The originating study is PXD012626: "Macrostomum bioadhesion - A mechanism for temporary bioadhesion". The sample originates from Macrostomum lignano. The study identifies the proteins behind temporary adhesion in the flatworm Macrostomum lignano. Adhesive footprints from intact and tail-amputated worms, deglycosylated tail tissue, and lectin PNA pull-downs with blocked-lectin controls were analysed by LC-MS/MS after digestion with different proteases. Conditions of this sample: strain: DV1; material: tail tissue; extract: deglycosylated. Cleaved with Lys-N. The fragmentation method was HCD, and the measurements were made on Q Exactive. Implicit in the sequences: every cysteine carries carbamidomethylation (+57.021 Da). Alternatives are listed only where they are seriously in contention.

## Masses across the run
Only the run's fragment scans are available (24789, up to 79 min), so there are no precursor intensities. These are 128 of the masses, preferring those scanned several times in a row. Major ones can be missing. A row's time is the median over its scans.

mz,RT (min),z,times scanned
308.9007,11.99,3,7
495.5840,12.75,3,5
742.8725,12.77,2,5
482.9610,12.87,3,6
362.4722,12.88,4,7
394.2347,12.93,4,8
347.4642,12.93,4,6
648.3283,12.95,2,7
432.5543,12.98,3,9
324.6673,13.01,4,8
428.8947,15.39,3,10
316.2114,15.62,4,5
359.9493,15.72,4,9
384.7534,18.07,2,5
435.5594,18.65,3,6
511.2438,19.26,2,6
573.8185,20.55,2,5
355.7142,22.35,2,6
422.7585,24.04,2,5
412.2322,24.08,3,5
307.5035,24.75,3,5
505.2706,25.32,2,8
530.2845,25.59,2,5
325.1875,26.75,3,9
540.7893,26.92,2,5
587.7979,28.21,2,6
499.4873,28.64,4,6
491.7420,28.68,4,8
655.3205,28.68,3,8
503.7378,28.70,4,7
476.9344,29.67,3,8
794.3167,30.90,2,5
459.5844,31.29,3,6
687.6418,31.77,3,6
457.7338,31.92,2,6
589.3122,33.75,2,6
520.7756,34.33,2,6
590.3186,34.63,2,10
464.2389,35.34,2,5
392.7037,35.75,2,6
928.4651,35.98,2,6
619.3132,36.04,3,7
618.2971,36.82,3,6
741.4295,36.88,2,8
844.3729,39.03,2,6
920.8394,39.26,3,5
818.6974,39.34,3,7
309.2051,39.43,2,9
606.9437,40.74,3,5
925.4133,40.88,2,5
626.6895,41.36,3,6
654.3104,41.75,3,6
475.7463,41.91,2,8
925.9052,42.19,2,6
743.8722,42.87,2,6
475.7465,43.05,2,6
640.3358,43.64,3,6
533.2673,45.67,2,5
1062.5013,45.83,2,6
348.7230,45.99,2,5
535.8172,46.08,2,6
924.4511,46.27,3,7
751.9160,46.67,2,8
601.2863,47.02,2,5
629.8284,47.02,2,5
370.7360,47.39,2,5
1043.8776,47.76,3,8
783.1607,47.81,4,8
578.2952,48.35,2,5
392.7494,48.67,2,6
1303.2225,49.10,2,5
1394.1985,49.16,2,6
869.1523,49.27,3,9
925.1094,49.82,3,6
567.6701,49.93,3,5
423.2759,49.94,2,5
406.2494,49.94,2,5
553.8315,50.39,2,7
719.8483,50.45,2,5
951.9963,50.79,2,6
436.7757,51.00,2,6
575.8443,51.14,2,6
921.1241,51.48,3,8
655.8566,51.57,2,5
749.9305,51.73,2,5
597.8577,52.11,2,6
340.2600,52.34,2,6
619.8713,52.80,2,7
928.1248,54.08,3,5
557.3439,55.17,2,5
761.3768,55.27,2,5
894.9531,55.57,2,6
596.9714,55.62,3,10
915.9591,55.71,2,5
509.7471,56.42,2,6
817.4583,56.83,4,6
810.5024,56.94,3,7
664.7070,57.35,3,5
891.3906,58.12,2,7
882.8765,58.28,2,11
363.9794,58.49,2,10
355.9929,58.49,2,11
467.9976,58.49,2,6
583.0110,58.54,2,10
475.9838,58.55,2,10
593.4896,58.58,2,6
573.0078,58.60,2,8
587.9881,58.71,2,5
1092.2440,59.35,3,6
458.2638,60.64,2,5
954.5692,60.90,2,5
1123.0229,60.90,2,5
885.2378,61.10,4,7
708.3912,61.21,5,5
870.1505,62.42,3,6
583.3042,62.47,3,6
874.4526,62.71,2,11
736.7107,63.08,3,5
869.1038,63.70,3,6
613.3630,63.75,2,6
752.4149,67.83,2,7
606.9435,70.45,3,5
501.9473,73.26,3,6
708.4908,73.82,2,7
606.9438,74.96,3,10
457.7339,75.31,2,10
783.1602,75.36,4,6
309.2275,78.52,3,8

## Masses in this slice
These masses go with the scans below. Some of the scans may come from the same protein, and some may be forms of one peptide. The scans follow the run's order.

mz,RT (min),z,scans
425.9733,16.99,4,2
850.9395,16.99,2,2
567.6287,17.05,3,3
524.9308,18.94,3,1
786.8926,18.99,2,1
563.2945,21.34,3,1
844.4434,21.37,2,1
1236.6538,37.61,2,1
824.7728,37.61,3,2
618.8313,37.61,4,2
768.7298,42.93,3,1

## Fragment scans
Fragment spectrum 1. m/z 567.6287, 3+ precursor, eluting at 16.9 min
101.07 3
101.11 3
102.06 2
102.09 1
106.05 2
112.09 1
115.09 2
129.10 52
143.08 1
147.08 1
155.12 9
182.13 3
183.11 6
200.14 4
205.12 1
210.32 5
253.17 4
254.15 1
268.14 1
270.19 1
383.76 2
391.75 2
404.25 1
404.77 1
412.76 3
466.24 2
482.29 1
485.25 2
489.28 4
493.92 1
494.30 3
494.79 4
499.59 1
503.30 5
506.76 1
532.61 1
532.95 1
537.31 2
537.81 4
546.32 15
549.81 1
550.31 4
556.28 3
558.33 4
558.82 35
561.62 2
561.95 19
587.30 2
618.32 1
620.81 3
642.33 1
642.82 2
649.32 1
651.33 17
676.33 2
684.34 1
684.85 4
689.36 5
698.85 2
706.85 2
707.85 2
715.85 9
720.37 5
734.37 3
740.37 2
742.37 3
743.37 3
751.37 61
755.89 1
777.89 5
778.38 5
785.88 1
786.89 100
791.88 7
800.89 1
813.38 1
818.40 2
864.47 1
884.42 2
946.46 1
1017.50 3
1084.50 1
Identified fragments:
106.05 → y1
205.12 → y2
489.28 → y4
618.32 → y5
689.36 → y6
818.40 → y7
946.46 → y8
1017.50 → y9
587.30 → y10^2
651.33 → y11^2
715.85 → y12^2
751.37 → y13^2
786.89 → y14^2
200.14 → b2
506.76 → b9^2
684.85 → b12^2
642.33 → y11-H2O^2
642.82 → y11-NH3^2
706.85 → y12-H2O^2
742.37 → y13-H2O^2
777.89 → y14-H2O^2
778.38 → y14-NH3^2
182.13 → b2-H2O
183.11 → b2-NH3
253.17 → b3-H2O
254.15 → b3-NH3
676.33 → b12-NH3^2
740.37 → b13-NH3^2
101.11 → a1
561.62 → parent-H2O^3
561.95 → parent-NH3^3
115.09 → int AA-CO
143.08 → int AA
485.25 → int AEQR
101.07 → imm(Q)
102.06 → imm(E)
112.09 → imm(R-NH3)
Proposed sequence: KAAEQRAQEAERQVS
Probability correct: 99%
Other contenders: none in contention

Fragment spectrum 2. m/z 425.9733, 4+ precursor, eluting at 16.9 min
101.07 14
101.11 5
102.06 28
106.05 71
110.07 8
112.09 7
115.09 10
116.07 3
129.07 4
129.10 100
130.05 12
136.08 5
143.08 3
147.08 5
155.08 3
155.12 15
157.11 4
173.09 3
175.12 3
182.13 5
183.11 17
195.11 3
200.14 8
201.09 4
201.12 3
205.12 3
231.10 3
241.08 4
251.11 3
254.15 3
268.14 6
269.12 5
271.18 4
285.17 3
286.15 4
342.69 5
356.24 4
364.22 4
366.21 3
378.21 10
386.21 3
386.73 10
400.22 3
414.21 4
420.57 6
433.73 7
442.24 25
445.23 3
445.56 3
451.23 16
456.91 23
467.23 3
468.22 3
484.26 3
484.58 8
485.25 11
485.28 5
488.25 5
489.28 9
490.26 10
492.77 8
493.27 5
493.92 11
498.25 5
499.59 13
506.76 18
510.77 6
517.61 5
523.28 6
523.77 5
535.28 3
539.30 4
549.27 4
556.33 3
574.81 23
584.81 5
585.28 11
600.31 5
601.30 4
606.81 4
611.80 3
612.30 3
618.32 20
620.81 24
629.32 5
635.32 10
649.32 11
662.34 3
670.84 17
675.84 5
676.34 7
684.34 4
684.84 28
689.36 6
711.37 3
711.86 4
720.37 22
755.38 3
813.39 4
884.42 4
Same neutral mass as scan 1, in a different charge state and at about the same time. The peaks in common include that scan's b2, b9^2, y1, y2, y4, y5 and y6.
Identified fragments:
106.05 → y1
205.12 → y2
489.28 → y4
618.32 → y5
689.36 → y6
200.14 → b2
271.18 → b3
400.22 → b4
342.69 → b6^2
378.21 → b7^2
442.24 → b8^2
506.76 → b9^2
606.81 → b11^2
456.91 → b12^3
499.59 → b13^3
600.31 → y5-H2O
601.30 → y5-NH3
182.13 → b2-H2O
183.11 → b2-NH3
254.15 → b3-NH3
433.73 → b8-NH3^2
498.25 → b9-NH3^2
676.34 → b12-NH3^2
101.11 → a1
414.21 → int EQR
485.25 → int AEQR
101.07 → imm(Q)
102.06 → imm(E)
112.09 → imm(R-NH3)
Proposed sequence: KAAEQRAQEAERQVS
Probability correct: 99%
Other contenders: none in contention

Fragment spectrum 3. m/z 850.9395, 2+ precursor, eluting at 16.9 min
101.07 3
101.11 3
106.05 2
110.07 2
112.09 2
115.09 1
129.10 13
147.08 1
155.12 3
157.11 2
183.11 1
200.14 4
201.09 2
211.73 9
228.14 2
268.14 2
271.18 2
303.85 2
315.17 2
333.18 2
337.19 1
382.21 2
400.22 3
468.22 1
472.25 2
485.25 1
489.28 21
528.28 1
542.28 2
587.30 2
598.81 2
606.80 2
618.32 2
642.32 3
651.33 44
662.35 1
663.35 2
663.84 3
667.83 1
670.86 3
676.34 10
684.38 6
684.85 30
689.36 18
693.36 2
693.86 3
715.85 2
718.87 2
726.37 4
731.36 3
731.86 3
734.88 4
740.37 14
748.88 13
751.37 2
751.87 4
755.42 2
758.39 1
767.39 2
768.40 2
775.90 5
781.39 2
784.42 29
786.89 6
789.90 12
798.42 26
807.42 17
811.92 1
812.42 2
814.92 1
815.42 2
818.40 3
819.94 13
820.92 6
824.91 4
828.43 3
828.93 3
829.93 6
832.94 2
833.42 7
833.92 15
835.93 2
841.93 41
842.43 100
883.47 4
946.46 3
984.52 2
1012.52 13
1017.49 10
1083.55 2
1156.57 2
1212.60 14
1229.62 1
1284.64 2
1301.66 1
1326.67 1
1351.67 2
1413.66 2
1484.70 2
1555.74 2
Same neutral mass as scan 1, at another charge and at about the same time. The peaks in common include that scan's y7, y8, y9, y10^2, y11^2, y12^2, y13^2 and y14^2.
Identified fragments:
106.05 → y1
333.18 → y3
489.28 → y4
618.32 → y5
689.36 → y6
818.40 → y7
946.46 → y8
1017.49 → y9
587.30 → y10^2
1301.66 → y11
651.33 → y11^2
715.85 → y12^2
751.37 → y13^2
786.89 → y14^2
200.14 → b2
271.18 → b3
400.22 → b4
528.28 → b5
684.38 → b6
755.42 → b7
883.47 → b8
1012.52 → b9
1083.55 → b10
542.28 → b10^2
1212.60 → b11
606.80 → b11^2
684.85 → b12^2
748.88 → b13^2
798.42 → b14^2
315.17 → y3-H2O
472.25 → y4-NH3
1156.57 → y10-NH3
1284.64 → y11-NH3
642.32 → y11-H2O^2
1484.70 → y13-NH3
1555.74 → y14-NH3
183.11 → b2-NH3
382.21 → b4-H2O
1351.67 → b12-NH3
676.34 → b12-NH3^2
740.37 → b13-NH3^2
789.90 → b14-NH3^2
101.11 → a1
984.52 → a9
841.93 → parent-H2O^2
842.43 → parent-NH3^2
201.09 → int AE
228.14 → int QV
485.25 → int AEQR
101.07 → imm(Q)
112.09 → imm(R-NH3)
751.87 → y13^2+i
Proposed sequence: KAAEQRAQEAERQVS
Probability correct: 99%
Other contenders: none in contention

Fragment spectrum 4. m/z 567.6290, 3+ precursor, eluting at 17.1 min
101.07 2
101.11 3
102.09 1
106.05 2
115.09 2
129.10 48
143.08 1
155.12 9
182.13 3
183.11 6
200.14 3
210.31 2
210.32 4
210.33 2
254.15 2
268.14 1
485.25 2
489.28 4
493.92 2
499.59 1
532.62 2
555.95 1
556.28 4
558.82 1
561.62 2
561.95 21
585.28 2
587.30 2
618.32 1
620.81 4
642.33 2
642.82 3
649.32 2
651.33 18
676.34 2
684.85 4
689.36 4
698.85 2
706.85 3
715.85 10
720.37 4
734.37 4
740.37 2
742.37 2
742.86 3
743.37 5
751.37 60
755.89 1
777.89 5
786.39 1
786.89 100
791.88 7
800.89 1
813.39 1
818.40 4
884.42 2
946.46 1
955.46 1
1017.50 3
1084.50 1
The same neutral mass as scan 3, at another charge and at about the same time. Recurring here: scan 3's y7, y8, y9, y10^2, y11^2, y12^2, y13^2 and y14^2.
Identified fragments:
106.05 → y1
489.28 → y4
618.32 → y5
689.36 → y6
818.40 → y7
946.46 → y8
1017.50 → y9
587.30 → y10^2
651.33 → y11^2
715.85 → y12^2
751.37 → y13^2
786.89 → y14^2
200.14 → b2
642.33 → y11-H2O^2
642.82 → y11-NH3^2
706.85 → y12-H2O^2
742.37 → y13-H2O^2
742.86 → y13-NH3^2
777.89 → y14-H2O^2
182.13 → b2-H2O
183.11 → b2-NH3
254.15 → b3-NH3
676.34 → b12-NH3^2
740.37 → b13-NH3^2
101.11 → a1
561.62 → parent-H2O^3
561.95 → parent-NH3^3
115.09 → int AA-CO
143.08 → int AA
485.25 → int AEQR
101.07 → imm(Q)
Proposed sequence: KAAEQRAQEAERQVS
Probability correct: 99%
Other contenders: none in contention

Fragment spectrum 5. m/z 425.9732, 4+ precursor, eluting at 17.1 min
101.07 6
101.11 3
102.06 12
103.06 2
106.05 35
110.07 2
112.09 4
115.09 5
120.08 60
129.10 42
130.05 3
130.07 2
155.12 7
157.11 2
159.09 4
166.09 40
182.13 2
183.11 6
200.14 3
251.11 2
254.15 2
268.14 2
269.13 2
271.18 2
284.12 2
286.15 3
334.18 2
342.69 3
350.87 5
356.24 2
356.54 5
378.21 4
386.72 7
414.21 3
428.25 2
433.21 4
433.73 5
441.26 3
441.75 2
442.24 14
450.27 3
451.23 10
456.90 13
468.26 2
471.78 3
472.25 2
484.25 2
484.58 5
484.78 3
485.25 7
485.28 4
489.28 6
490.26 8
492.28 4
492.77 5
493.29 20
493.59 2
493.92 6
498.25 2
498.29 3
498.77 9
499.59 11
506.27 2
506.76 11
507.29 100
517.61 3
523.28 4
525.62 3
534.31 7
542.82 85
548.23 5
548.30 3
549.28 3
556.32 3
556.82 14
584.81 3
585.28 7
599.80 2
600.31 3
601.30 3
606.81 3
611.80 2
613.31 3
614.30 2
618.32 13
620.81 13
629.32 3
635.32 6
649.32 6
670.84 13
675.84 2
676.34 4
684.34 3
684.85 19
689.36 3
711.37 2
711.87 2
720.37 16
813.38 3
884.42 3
The same precursor as scan 2 and at about the same time. The peaks in common include scan 2's b9^2, b11^2, b12^3, b13^3, y1, y4, y5 and y6.
Identified fragments:
106.05 → y1
489.28 → y4
618.32 → y5
689.36 → y6
200.14 → b2
271.18 → b3
342.69 → b6^2
378.21 → b7^2
442.24 → b8^2
506.76 → b9^2
606.81 → b11^2
456.90 → b12^3
499.59 → b13^3
472.25 → y4-NH3
600.31 → y5-H2O
601.30 → y5-NH3
182.13 → b2-H2O
183.11 → b2-NH3
254.15 → b3-NH3
334.18 → b6-NH3^2
433.73 → b8-NH3^2
498.25 → b9-NH3^2
676.34 → b12-NH3^2
101.11 → a1
414.21 → int EQR
485.25 → int AEQR
101.07 → imm(Q)
102.06 → imm(E)
112.09 → imm(R-NH3)
Proposed sequence: KAAEQRAQEAERQVS
Probability correct: 99%
Other contenders: none in contention

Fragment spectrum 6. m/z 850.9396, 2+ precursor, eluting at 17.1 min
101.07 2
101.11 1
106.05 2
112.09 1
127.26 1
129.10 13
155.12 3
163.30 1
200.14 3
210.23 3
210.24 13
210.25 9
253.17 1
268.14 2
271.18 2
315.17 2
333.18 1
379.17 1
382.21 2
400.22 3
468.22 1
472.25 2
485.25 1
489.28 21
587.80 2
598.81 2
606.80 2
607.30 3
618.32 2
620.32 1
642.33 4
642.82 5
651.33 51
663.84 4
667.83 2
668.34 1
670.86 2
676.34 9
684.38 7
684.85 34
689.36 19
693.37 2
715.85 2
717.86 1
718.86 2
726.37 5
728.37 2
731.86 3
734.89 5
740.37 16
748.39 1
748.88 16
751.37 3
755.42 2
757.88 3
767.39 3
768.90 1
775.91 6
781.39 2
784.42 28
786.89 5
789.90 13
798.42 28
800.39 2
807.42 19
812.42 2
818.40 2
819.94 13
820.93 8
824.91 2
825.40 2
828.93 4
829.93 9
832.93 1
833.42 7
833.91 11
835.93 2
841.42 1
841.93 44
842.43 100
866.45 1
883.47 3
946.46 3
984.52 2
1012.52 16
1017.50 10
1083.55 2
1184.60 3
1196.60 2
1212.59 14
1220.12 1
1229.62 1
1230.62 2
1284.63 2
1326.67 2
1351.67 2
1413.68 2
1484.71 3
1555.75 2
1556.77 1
The same precursor as scan 3 and at about the same time. The peaks in common include scan 3's y6, y7, y8, y9, y11^2, y12^2, y13^2 and y14^2.
Identified fragments:
106.05 → y1
333.18 → y3
489.28 → y4
618.32 → y5
689.36 → y6
818.40 → y7
946.46 → y8
1017.50 → y9
651.33 → y11^2
715.85 → y12^2
751.37 → y13^2
786.89 → y14^2
200.14 → b2
271.18 → b3
400.22 → b4
684.38 → b6
755.42 → b7
883.47 → b8
1012.52 → b9
1083.55 → b10
1212.59 → b11
606.80 → b11^2
684.85 → b12^2
748.88 → b13^2
798.42 → b14^2
315.17 → y3-H2O
472.25 → y4-NH3
800.39 → y7-H2O
1284.63 → y11-NH3
642.33 → y11-H2O^2
642.82 → y11-NH3^2
1413.68 → y12-NH3
1484.71 → y13-NH3
1555.75 → y14-NH3
253.17 → b3-H2O
382.21 → b4-H2O
866.45 → b8-NH3
1351.67 → b12-NH3
676.34 → b12-NH3^2
740.37 → b13-NH3^2
789.90 → b14-NH3^2
101.11 → a1
984.52 → a9
1184.60 → a11
841.93 → parent-H2O^2
842.43 → parent-NH3^2
485.25 → int AEQR
101.07 → imm(Q)
112.09 → imm(R-NH3)
607.30 → b11^2+i
Proposed sequence: KAAEQRAQEAERQVS
Probability correct: 99%
Other contenders: none in contention

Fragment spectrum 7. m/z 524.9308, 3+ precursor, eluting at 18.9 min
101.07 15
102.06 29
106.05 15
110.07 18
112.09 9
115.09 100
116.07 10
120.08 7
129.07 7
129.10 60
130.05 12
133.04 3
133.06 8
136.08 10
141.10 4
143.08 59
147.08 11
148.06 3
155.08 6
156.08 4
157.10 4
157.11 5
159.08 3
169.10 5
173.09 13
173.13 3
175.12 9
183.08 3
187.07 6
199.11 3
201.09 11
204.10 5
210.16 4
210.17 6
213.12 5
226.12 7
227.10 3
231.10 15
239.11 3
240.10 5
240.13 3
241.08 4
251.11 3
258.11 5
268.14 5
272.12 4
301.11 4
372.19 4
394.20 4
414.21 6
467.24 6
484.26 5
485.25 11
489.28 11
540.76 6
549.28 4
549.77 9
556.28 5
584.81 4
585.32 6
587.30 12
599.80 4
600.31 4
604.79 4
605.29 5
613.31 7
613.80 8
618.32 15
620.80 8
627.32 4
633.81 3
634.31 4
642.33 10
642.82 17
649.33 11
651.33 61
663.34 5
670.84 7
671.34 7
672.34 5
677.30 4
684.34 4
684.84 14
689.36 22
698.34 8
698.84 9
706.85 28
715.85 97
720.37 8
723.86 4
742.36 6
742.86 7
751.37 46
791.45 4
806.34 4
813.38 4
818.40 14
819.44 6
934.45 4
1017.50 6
Against scan 5, the neutral mass is about 128.09 Da lighter. Recurring here: scan 5's y1, y4, y5 and y6. Shifted by that mass: scan 5's b3 to 143.08 (b2 here).
Identified fragments:
106.05 → y1
489.28 → y4
618.32 → y5
689.36 → y6
818.40 → y7
1017.50 → y9
587.30 → y10^2
651.33 → y11^2
715.85 → y12^2
751.37 → y13^2
143.08 → b2
272.12 → b3
556.28 → b5
620.80 → b11^2
684.84 → b12^2
600.31 → y5-H2O
671.34 → y6-H2O
672.34 → y6-NH3
642.33 → y11-H2O^2
642.82 → y11-NH3^2
706.85 → y12-H2O^2
742.86 → y13-NH3^2
115.09 → a2
173.09 → int AE-CO
183.08 → int AE-H2O
201.09 → int AE
240.10 → int EQ-H2O
258.11 → int EQ
414.21 → int EQR
484.26 → int QRAQ
485.25 → int AEQR
101.07 → imm(Q)
102.06 → imm(E)
112.09 → imm(R-NH3)
Proposed sequence: AAEQRAQEAERQVS
Probability correct: 99%
Other contenders: none in contention

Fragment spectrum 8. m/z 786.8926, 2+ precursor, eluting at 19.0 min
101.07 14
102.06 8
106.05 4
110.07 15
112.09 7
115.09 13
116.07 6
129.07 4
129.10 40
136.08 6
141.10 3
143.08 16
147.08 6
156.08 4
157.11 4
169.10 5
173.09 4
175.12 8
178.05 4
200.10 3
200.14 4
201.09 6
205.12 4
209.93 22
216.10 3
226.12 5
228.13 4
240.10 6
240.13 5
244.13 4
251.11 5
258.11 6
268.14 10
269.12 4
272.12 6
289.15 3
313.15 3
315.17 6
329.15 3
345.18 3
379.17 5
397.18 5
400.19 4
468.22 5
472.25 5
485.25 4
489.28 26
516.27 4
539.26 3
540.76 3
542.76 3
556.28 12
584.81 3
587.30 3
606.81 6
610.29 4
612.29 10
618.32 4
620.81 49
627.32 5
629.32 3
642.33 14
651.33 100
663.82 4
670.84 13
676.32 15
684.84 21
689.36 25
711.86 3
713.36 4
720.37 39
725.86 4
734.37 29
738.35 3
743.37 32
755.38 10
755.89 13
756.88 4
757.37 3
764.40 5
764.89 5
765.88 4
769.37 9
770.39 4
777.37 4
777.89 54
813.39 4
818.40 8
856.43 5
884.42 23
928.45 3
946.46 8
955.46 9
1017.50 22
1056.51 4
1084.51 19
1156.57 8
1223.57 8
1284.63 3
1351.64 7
Same neutral mass as scan 7, in a different charge state and at about the same time. The peaks in common include that scan's y1, y4, y5, y6, y7, y9, y10^2 and y11^2.
Identified fragments:
106.05 → y1
205.12 → y2
489.28 → y4
618.32 → y5
689.36 → y6
818.40 → y7
946.46 → y8
1017.50 → y9
587.30 → y10^2
651.33 → y11^2
143.08 → b2
272.12 → b3
400.19 → b4
556.28 → b5
627.32 → b6
755.38 → b7
884.42 → b8
955.46 → b9
1084.51 → b10
542.76 → b10^2
620.81 → b11^2
684.84 → b12^2
734.37 → b13^2
315.17 → y3-H2O
472.25 → y4-NH3
928.45 → y8-H2O
1156.57 → y10-NH3
1284.63 → y11-NH3
642.33 → y11-H2O^2
539.26 → b5-NH3
610.29 → b6-NH3
738.35 → b7-NH3
1223.57 → b11-NH3
612.29 → b11-NH3^2
1351.64 → b12-NH3
676.32 → b12-NH3^2
725.86 → b13-NH3^2
115.09 → a2
244.13 → a3
856.43 → a8
1056.51 → a10
777.89 → parent-H2O^2
173.09 → int AE-CO
200.10 → int AQ
200.14 → int QV-CO
201.09 → int AE
228.13 → int QV
240.10 → int EQ-H2O
258.11 → int EQ
329.15 → int AEQ
485.25 → int AEQR
101.07 → imm(Q)
102.06 → imm(E)
112.09 → imm(R-NH3)
Proposed sequence: AAEQRAQEAERQVS
Probability correct: 99%
Other contenders: none in contention

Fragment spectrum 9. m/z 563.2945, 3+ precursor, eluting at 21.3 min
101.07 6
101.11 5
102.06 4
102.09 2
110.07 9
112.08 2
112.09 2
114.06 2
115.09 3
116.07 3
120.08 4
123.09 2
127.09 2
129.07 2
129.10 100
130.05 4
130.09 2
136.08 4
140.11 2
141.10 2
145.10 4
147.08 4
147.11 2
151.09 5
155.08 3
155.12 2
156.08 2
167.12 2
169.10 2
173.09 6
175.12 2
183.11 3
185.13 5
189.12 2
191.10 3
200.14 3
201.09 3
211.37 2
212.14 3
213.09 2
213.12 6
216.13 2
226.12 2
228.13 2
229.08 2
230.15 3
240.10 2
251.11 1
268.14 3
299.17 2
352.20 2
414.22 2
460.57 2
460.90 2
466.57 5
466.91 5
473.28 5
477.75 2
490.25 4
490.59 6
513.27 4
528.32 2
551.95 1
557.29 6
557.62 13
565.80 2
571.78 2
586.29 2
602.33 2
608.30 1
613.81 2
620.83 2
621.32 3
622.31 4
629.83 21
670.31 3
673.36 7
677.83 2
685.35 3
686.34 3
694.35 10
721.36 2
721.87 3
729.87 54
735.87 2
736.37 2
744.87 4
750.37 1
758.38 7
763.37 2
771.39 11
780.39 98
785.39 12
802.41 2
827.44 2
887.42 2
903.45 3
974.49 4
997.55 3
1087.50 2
Identified fragments:
189.12 → y2
473.28 → y4
602.33 → y5
673.36 → y6
802.41 → y7
903.45 → y8
974.49 → y9
565.80 → y10^2
629.83 → y11^2
694.35 → y12^2
729.87 → y13^2
780.39 → y14^2
230.15 → b2
608.30 → b11^2
299.17 → y3-H2O
785.39 → y7-NH3
620.83 → y11-H2O^2
621.32 → y11-NH3^2
685.35 → y12-H2O^2
721.36 → y13-NH3^2
771.39 → y14-H2O^2
212.14 → b2-H2O
213.12 → b2-NH3
101.11 → a1
557.29 → parent-H2O^3
557.62 → parent-NH3^3
145.10 → int TA-CO
155.08 → int TA-H2O
173.09 → int TA
200.14 → int QV-CO
201.09 → int AE
228.13 → int QV
101.07 → imm(Q)
102.06 → imm(E)
112.09 → imm(R-NH3)
Proposed sequence: KTAEQRATEAERQVA
Probability correct: 99%
Other contenders: none in contention

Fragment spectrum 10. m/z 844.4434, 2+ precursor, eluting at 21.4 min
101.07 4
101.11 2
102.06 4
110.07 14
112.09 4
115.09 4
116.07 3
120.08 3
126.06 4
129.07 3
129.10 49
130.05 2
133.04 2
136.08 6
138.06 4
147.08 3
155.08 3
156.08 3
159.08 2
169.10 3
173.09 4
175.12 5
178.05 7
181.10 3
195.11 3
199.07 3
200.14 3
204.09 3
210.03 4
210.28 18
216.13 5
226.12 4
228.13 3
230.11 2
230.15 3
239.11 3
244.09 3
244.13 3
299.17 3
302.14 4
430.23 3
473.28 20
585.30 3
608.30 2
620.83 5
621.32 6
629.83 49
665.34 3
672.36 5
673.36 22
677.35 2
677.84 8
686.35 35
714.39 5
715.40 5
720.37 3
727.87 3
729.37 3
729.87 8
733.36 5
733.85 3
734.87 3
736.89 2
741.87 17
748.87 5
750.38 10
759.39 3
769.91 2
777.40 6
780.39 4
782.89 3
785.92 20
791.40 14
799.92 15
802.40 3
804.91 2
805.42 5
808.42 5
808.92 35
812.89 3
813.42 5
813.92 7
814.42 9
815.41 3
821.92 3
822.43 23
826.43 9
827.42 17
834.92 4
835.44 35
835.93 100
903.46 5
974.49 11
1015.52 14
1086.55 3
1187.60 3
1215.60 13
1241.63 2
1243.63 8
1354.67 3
Same neutral mass as scan 9, at another charge and at about the same time. The peaks in common include that scan's y4, y6, y7, y8, y9, y11^2, y13^2 and y14^2.
Identified fragments:
473.28 → y4
673.36 → y6
802.40 → y7
903.46 → y8
974.49 → y9
629.83 → y11^2
729.87 → y13^2
780.39 → y14^2
230.15 → b2
430.23 → b4
714.39 → b6
1015.52 → b9
1086.55 → b10
1215.60 → b11
608.30 → b11^2
686.35 → b12^2
750.38 → b13^2
799.92 → b14^2
299.17 → y3-H2O
585.30 → y5-NH3
1241.63 → y11-NH3
620.83 → y11-H2O^2
621.32 → y11-NH3^2
1354.67 → b12-NH3
677.35 → b12-H2O^2
677.84 → b12-NH3^2
741.87 → b13-NH3^2
791.40 → b14-NH3^2
101.11 → a1
1187.60 → a11
835.44 → parent-H2O^2
835.93 → parent-NH3^2
155.08 → int TA-H2O
173.09 → int TA
200.14 → int QV-CO
228.13 → int QV
302.14 → int TAE
101.07 → imm(Q)
102.06 → imm(E)
112.09 → imm(R-NH3)
Proposed sequence: KTAEQRATEAERQVA
Probability correct: 99%
Other contenders: none in contention

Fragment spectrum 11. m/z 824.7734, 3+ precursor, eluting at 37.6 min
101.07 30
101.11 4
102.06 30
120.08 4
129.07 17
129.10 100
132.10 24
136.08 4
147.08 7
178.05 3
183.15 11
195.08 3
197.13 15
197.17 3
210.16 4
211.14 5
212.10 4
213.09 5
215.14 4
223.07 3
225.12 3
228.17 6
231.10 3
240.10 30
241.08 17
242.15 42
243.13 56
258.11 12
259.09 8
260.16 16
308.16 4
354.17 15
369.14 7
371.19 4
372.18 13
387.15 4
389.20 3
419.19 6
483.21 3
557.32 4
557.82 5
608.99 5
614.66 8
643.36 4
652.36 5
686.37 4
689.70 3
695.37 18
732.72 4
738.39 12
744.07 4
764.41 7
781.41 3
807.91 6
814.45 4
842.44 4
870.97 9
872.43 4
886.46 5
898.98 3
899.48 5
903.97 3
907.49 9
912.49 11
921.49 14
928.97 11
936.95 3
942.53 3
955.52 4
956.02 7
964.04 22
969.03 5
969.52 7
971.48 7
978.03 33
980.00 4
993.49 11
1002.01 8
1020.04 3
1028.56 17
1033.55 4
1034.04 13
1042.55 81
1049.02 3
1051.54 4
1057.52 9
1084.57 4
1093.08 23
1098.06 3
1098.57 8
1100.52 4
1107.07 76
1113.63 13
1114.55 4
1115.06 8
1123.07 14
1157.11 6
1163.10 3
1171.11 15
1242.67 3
Identified fragments:
132.10 → y1
260.16 → y2
389.20 → y3
1002.01 → y17^2
1123.07 → y19^2
228.17 → b2
1113.63 → b10
557.32 → b10^2
1242.67 → b11
764.41 → b13^2
870.97 → b15^2
921.49 → b16^2
978.03 → b17^2
1042.55 → b18^2
1107.07 → b19^2
1171.11 → b20^2
242.15 → y2-H2O
243.13 → y2-NH3
371.19 → y3-H2O
372.18 → y3-NH3
1084.57 → y9-NH3
993.49 → y17-NH3^2
1057.52 → y18-H2O^2
1114.55 → y19-NH3^2
210.16 → b2-H2O
211.14 → b2-NH3
912.49 → b16-H2O^2
969.03 → b17-H2O^2
969.52 → b17-NH3^2
1033.55 → b18-H2O^2
1034.04 → b18-NH3^2
1098.06 → b19-H2O^2
1098.57 → b19-NH3^2
101.11 → a1
197.13 → int TL-H2O
213.09 → int ET-H2O
215.14 → int TL
231.10 → int ET
240.10 → int EQ-H2O
241.08 → int EE-H2O
258.11 → int EQ
259.09 → int EE
369.14 → int EEQ-H2O
387.15 → int EEQ
101.07 → imm(Q)
102.06 → imm(E)
557.82 → b10^2+i
1115.06 → y19-NH3^2+i
Proposed sequence: KVLETRSIADEERVNTLEEQL
Probability correct: 99%
Other contenders: none in contention

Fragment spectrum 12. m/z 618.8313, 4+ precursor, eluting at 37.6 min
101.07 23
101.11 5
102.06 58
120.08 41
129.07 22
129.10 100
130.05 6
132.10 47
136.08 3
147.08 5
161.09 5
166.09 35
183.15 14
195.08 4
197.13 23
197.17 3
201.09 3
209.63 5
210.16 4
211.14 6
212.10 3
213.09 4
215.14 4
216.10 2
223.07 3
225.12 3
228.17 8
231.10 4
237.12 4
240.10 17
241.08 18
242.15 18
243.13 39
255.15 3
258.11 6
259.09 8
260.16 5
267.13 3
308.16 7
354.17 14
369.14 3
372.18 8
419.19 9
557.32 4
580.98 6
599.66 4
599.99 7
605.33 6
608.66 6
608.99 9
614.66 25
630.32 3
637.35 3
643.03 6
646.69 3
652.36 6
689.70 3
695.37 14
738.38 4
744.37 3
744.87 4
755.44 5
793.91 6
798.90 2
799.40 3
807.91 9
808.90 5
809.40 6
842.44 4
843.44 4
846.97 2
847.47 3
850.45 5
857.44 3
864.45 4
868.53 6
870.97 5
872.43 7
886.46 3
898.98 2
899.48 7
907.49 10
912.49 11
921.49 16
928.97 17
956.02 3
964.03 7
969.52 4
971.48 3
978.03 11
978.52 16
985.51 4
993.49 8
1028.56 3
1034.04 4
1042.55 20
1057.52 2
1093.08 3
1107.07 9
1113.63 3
The same neutral mass as scan 11, at another charge and at about the same time. The peaks in common include that scan's b10^2, b15^2, b16^2, b17^2, b18^2, b19^2, y1 and y2.
Identified fragments:
132.10 → y1
260.16 → y2
228.17 → b2
1113.63 → b10
557.32 → b10^2
870.97 → b15^2
580.98 → b15^3
921.49 → b16^2
614.66 → b16^3
978.03 → b17^2
652.36 → b17^3
1042.55 → b18^2
695.37 → b18^3
1107.07 → b19^2
738.38 → b19^3
242.15 → y2-H2O
243.13 → y2-NH3
372.18 → y3-NH3
993.49 → y17-NH3^2
1057.52 → y18-H2O^2
210.16 → b2-H2O
211.14 → b2-NH3
912.49 → b16-H2O^2
969.52 → b17-NH3^2
1034.04 → b18-NH3^2
101.11 → a1
101.07 → imm(Q)
102.06 → imm(E)
Proposed sequence: KVLETRSIADEERVNTLEEQL
Probability correct: 90%
Other contenders: none in contention

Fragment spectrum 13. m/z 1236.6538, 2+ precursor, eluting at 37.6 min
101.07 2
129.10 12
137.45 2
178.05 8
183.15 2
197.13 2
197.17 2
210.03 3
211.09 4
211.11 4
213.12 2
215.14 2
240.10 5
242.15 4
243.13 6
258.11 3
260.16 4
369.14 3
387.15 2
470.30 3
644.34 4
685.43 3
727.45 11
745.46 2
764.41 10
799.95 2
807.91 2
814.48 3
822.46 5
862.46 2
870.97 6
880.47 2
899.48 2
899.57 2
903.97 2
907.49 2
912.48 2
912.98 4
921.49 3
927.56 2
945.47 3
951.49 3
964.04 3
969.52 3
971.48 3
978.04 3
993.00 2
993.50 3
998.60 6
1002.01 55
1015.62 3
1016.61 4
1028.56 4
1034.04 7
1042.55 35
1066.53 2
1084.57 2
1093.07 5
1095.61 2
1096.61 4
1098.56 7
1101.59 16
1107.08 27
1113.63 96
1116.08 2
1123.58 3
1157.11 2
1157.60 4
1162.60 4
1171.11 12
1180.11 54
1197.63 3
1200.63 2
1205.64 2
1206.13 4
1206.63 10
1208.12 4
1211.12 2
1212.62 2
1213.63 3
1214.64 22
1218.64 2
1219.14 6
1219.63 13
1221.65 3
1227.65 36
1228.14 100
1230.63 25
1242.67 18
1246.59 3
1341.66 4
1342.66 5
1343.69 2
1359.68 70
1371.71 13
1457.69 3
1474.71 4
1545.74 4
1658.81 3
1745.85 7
The same neutral mass as scan 12, in a different charge state and at about the same time. The peaks in common include that scan's b10, b15^2, b16^2, b17^2, b18^2, b19^2 and y2.
Identified fragments:
260.16 → y2
1101.59 → y9
1230.63 → y10
1359.68 → y11
1474.71 → y12
1545.74 → y13
1658.81 → y14
1745.85 → y15
951.49 → y16^2
1002.01 → y17^2
1066.53 → y18^2
470.30 → b4
727.45 → b6
814.48 → b7
927.56 → b8
998.60 → b9
1113.63 → b10
1242.67 → b11
1371.71 → b12
764.41 → b13^2
870.97 → b15^2
921.49 → b16^2
978.04 → b17^2
1042.55 → b18^2
1107.08 → b19^2
1171.11 → b20^2
242.15 → y2-H2O
243.13 → y2-NH3
1084.57 → y9-NH3
1212.62 → y10-H2O
1341.66 → y11-H2O
1342.66 → y11-NH3
1457.69 → y12-NH3
993.00 → y17-H2O^2
993.50 → y17-NH3^2
1095.61 → b10-H2O
1096.61 → b10-NH3
862.46 → b15-NH3^2
912.48 → b16-H2O^2
912.98 → b16-NH3^2
969.52 → b17-NH3^2
1034.04 → b18-NH3^2
1098.56 → b19-NH3^2
1162.60 → b20-NH3^2
899.57 → a8
1227.65 → parent-H2O^2
1228.14 → parent-NH3^2
197.13 → int TL-H2O
215.14 → int TL
240.10 → int EQ-H2O
258.11 → int EQ
369.14 → int EEQ-H2O
387.15 → int EEQ
101.07 → imm(Q)
1213.63 → y10-H2O+i
Proposed sequence: KVLETRSIADEERVNTLEEQL
Probability correct: 99%
Other contenders: none in contention

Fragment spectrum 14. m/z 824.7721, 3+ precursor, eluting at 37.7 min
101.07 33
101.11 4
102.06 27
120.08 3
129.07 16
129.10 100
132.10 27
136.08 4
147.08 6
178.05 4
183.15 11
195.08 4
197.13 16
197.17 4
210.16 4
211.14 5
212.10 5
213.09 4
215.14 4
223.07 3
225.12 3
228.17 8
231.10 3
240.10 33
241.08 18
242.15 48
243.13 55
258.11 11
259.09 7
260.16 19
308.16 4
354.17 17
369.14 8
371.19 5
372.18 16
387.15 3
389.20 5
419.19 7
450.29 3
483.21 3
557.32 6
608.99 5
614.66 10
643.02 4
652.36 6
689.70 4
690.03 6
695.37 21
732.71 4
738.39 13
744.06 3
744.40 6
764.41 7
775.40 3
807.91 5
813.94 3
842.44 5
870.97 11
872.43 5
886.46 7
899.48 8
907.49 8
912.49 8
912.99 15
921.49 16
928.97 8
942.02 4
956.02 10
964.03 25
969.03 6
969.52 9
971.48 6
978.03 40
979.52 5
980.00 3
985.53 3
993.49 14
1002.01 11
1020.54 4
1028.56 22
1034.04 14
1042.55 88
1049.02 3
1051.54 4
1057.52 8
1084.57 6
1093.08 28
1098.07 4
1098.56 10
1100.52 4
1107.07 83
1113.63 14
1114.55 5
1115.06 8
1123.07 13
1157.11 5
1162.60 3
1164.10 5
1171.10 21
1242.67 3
The same neutral mass as scan 13, in a different charge state and at about the same time. The peaks in common include that scan's b15^2, b16^2, b17^2, b18^2, b19^2, b20^2, y2 and y17^2.
Identified fragments:
132.10 → y1
260.16 → y2
389.20 → y3
1002.01 → y17^2
1123.07 → y19^2
228.17 → b2
1113.63 → b10
557.32 → b10^2
1242.67 → b11
764.41 → b13^2
813.94 → b14^2
870.97 → b15^2
921.49 → b16^2
978.03 → b17^2
1042.55 → b18^2
1107.07 → b19^2
1171.10 → b20^2
242.15 → y2-H2O
243.13 → y2-NH3
371.19 → y3-H2O
372.18 → y3-NH3
1084.57 → y9-NH3
993.49 → y17-NH3^2
1057.52 → y18-H2O^2
1114.55 → y19-NH3^2
1164.10 → y20-NH3^2
210.16 → b2-H2O
211.14 → b2-NH3
912.49 → b16-H2O^2
912.99 → b16-NH3^2
969.03 → b17-H2O^2
969.52 → b17-NH3^2
1034.04 → b18-NH3^2
1098.07 → b19-H2O^2
1098.56 → b19-NH3^2
1162.60 → b20-NH3^2
101.11 → a1
197.13 → int TL-H2O
213.09 → int ET-H2O
215.14 → int TL
231.10 → int ET
240.10 → int EQ-H2O
241.08 → int EE-H2O
258.11 → int EQ
259.09 → int EE
369.14 → int EEQ-H2O
387.15 → int EEQ
101.07 → imm(Q)
102.06 → imm(E)
1115.06 → y19-NH3^2+i
Proposed sequence: KVLETRSIADEERVNTLEEQL
Probability correct: 99%
Other contenders: none in contention

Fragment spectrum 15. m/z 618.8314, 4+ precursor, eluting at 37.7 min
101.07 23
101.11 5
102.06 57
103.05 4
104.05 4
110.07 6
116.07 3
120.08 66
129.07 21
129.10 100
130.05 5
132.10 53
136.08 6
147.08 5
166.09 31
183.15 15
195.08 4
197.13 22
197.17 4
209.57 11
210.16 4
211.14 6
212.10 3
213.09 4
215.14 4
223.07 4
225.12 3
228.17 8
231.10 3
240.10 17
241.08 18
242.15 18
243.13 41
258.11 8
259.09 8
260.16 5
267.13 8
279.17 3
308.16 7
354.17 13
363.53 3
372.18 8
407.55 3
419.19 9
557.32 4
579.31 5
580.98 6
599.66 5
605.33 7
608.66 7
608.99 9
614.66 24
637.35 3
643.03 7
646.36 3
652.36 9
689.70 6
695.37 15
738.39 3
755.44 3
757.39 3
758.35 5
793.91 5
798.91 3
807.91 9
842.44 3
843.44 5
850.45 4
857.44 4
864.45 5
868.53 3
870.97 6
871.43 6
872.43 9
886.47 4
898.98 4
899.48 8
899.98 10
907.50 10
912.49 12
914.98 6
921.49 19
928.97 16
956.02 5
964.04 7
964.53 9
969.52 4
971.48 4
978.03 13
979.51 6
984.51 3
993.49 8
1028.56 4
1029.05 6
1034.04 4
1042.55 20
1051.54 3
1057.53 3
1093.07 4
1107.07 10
The same precursor as scan 12 and at about the same time. Recurring here: scan 12's b17^2, b17^3, b18^2, b18^3, b19^2, b19^3, y1 and y2.
Identified fragments:
132.10 → y1
260.16 → y2
228.17 → b2
557.32 → b10^2
870.97 → b15^2
580.98 → b15^3
921.49 → b16^2
614.66 → b16^3
978.03 → b17^2
652.36 → b17^3
1042.55 → b18^2
695.37 → b18^3
1107.07 → b19^2
738.39 → b19^3
242.15 → y2-H2O
243.13 → y2-NH3
372.18 → y3-NH3
993.49 → y17-NH3^2
1057.53 → y18-H2O^2
210.16 → b2-H2O
211.14 → b2-NH3
912.49 → b16-H2O^2
969.52 → b17-NH3^2
1034.04 → b18-NH3^2
101.11 → a1
101.07 → imm(Q)
102.06 → imm(E)
Proposed sequence: KVLETRSIADEERVNTLEEQL
Probability correct: 90%
Other contenders: none in contention

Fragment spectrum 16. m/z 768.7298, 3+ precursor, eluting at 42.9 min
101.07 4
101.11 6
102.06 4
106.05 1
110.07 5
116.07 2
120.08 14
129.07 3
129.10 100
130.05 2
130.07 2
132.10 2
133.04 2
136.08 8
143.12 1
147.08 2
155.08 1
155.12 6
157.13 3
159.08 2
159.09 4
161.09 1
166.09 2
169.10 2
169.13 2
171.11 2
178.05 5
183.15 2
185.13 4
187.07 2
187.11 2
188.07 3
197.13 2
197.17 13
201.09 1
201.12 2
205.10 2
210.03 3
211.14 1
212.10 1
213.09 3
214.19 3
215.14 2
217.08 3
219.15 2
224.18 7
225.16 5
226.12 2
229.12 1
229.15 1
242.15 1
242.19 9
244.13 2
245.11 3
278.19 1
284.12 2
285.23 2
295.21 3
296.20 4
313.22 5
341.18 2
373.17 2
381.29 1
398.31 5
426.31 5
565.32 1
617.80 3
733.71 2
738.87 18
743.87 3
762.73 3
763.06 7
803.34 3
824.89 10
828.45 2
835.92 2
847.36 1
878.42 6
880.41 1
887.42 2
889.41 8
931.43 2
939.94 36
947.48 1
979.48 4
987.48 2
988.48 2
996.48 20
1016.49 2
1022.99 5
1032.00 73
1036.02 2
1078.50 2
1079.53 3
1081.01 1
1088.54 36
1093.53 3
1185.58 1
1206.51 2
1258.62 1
Identified fragments:
106.05 → y1
878.42 → y8
1078.50 → y10
617.80 → y11^2
738.87 → y13^2
824.89 → y15^2
889.41 → y16^2
939.94 → y17^2
996.48 → y18^2
1032.00 → y19^2
1088.54 → y20^2
242.19 → b2
313.22 → b3
426.31 → b4
828.45 → b8
217.08 → y2-H2O
880.41 → y16-H2O^2
931.43 → y17-NH3^2
987.48 → y18-H2O^2
1022.99 → y19-H2O^2
1079.53 → y20-H2O^2
224.18 → b2-H2O
225.16 → b2-NH3
295.21 → b3-H2O
296.20 → b3-NH3
101.11 → a1
214.19 → a2
285.23 → a3
398.31 → a4
762.73 → parent-H2O^3
763.06 → parent-NH3^3
157.13 → int LA-CO
159.08 → int SA
185.13 → int LA
187.07 → int EG
197.13 → int IT-H2O
201.09 → int AE
201.12 → int DL-CO
215.14 → int IT
229.12 → int DL
102.06 → imm(E)
Proposed sequence: KLAITEGDLERAESRLESAES
Probability correct: 99%
Other contenders: none in contention

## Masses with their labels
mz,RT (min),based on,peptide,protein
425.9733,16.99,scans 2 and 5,KAAEQRAQEAERQVS,a variant or close relative of Tropomyosin (A0A1I8HY95)
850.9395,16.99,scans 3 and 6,KAAEQRAQEAERQVS,a variant or close relative of Tropomyosin (A0A1I8HY95)
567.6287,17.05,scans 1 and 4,KAAEQRAQEAERQVS,a variant or close relative of Tropomyosin (A0A1I8HY95)
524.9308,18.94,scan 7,AAEQRAQEAERQVS,a variant or close relative of Tropomyosin (A0A1I8HY95)
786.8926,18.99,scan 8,AAEQRAQEAERQVS,a variant or close relative of Tropomyosin (A0A1I8HY95)
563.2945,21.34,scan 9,KTAEQRATEAERQVA,a variant or close relative of Tropomyosin (A0A1I8HY95)
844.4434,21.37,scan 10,KTAEQRATEAERQVA,a variant or close relative of Tropomyosin (A0A1I8HY95)
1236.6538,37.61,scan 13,KVLETRSIADEERVNTLEEQL,a variant or close relative of Tropomyosin (A0A1I8HY95)
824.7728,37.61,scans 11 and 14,KVLETRSIADEERVNTLEEQL,a variant or close relative of Tropomyosin (A0A1I8HY95)
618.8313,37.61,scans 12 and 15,KVLETRSIADEERVNTLEEQL,a variant or close relative of Tropomyosin (A0A1I8HY95)
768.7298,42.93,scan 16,KLAITEGDLERAESRLESAES,a variant or close relative of Tropomyosin (A0A1I8HY95)

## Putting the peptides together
- Scans 1, 2, 3, 4, 5, 6, 7, 8, 9, 10, 11, 12, 13, 14, 15 and 16: 5 peptides of Tropomyosin (A0A1I8HY95) or of its close relatives.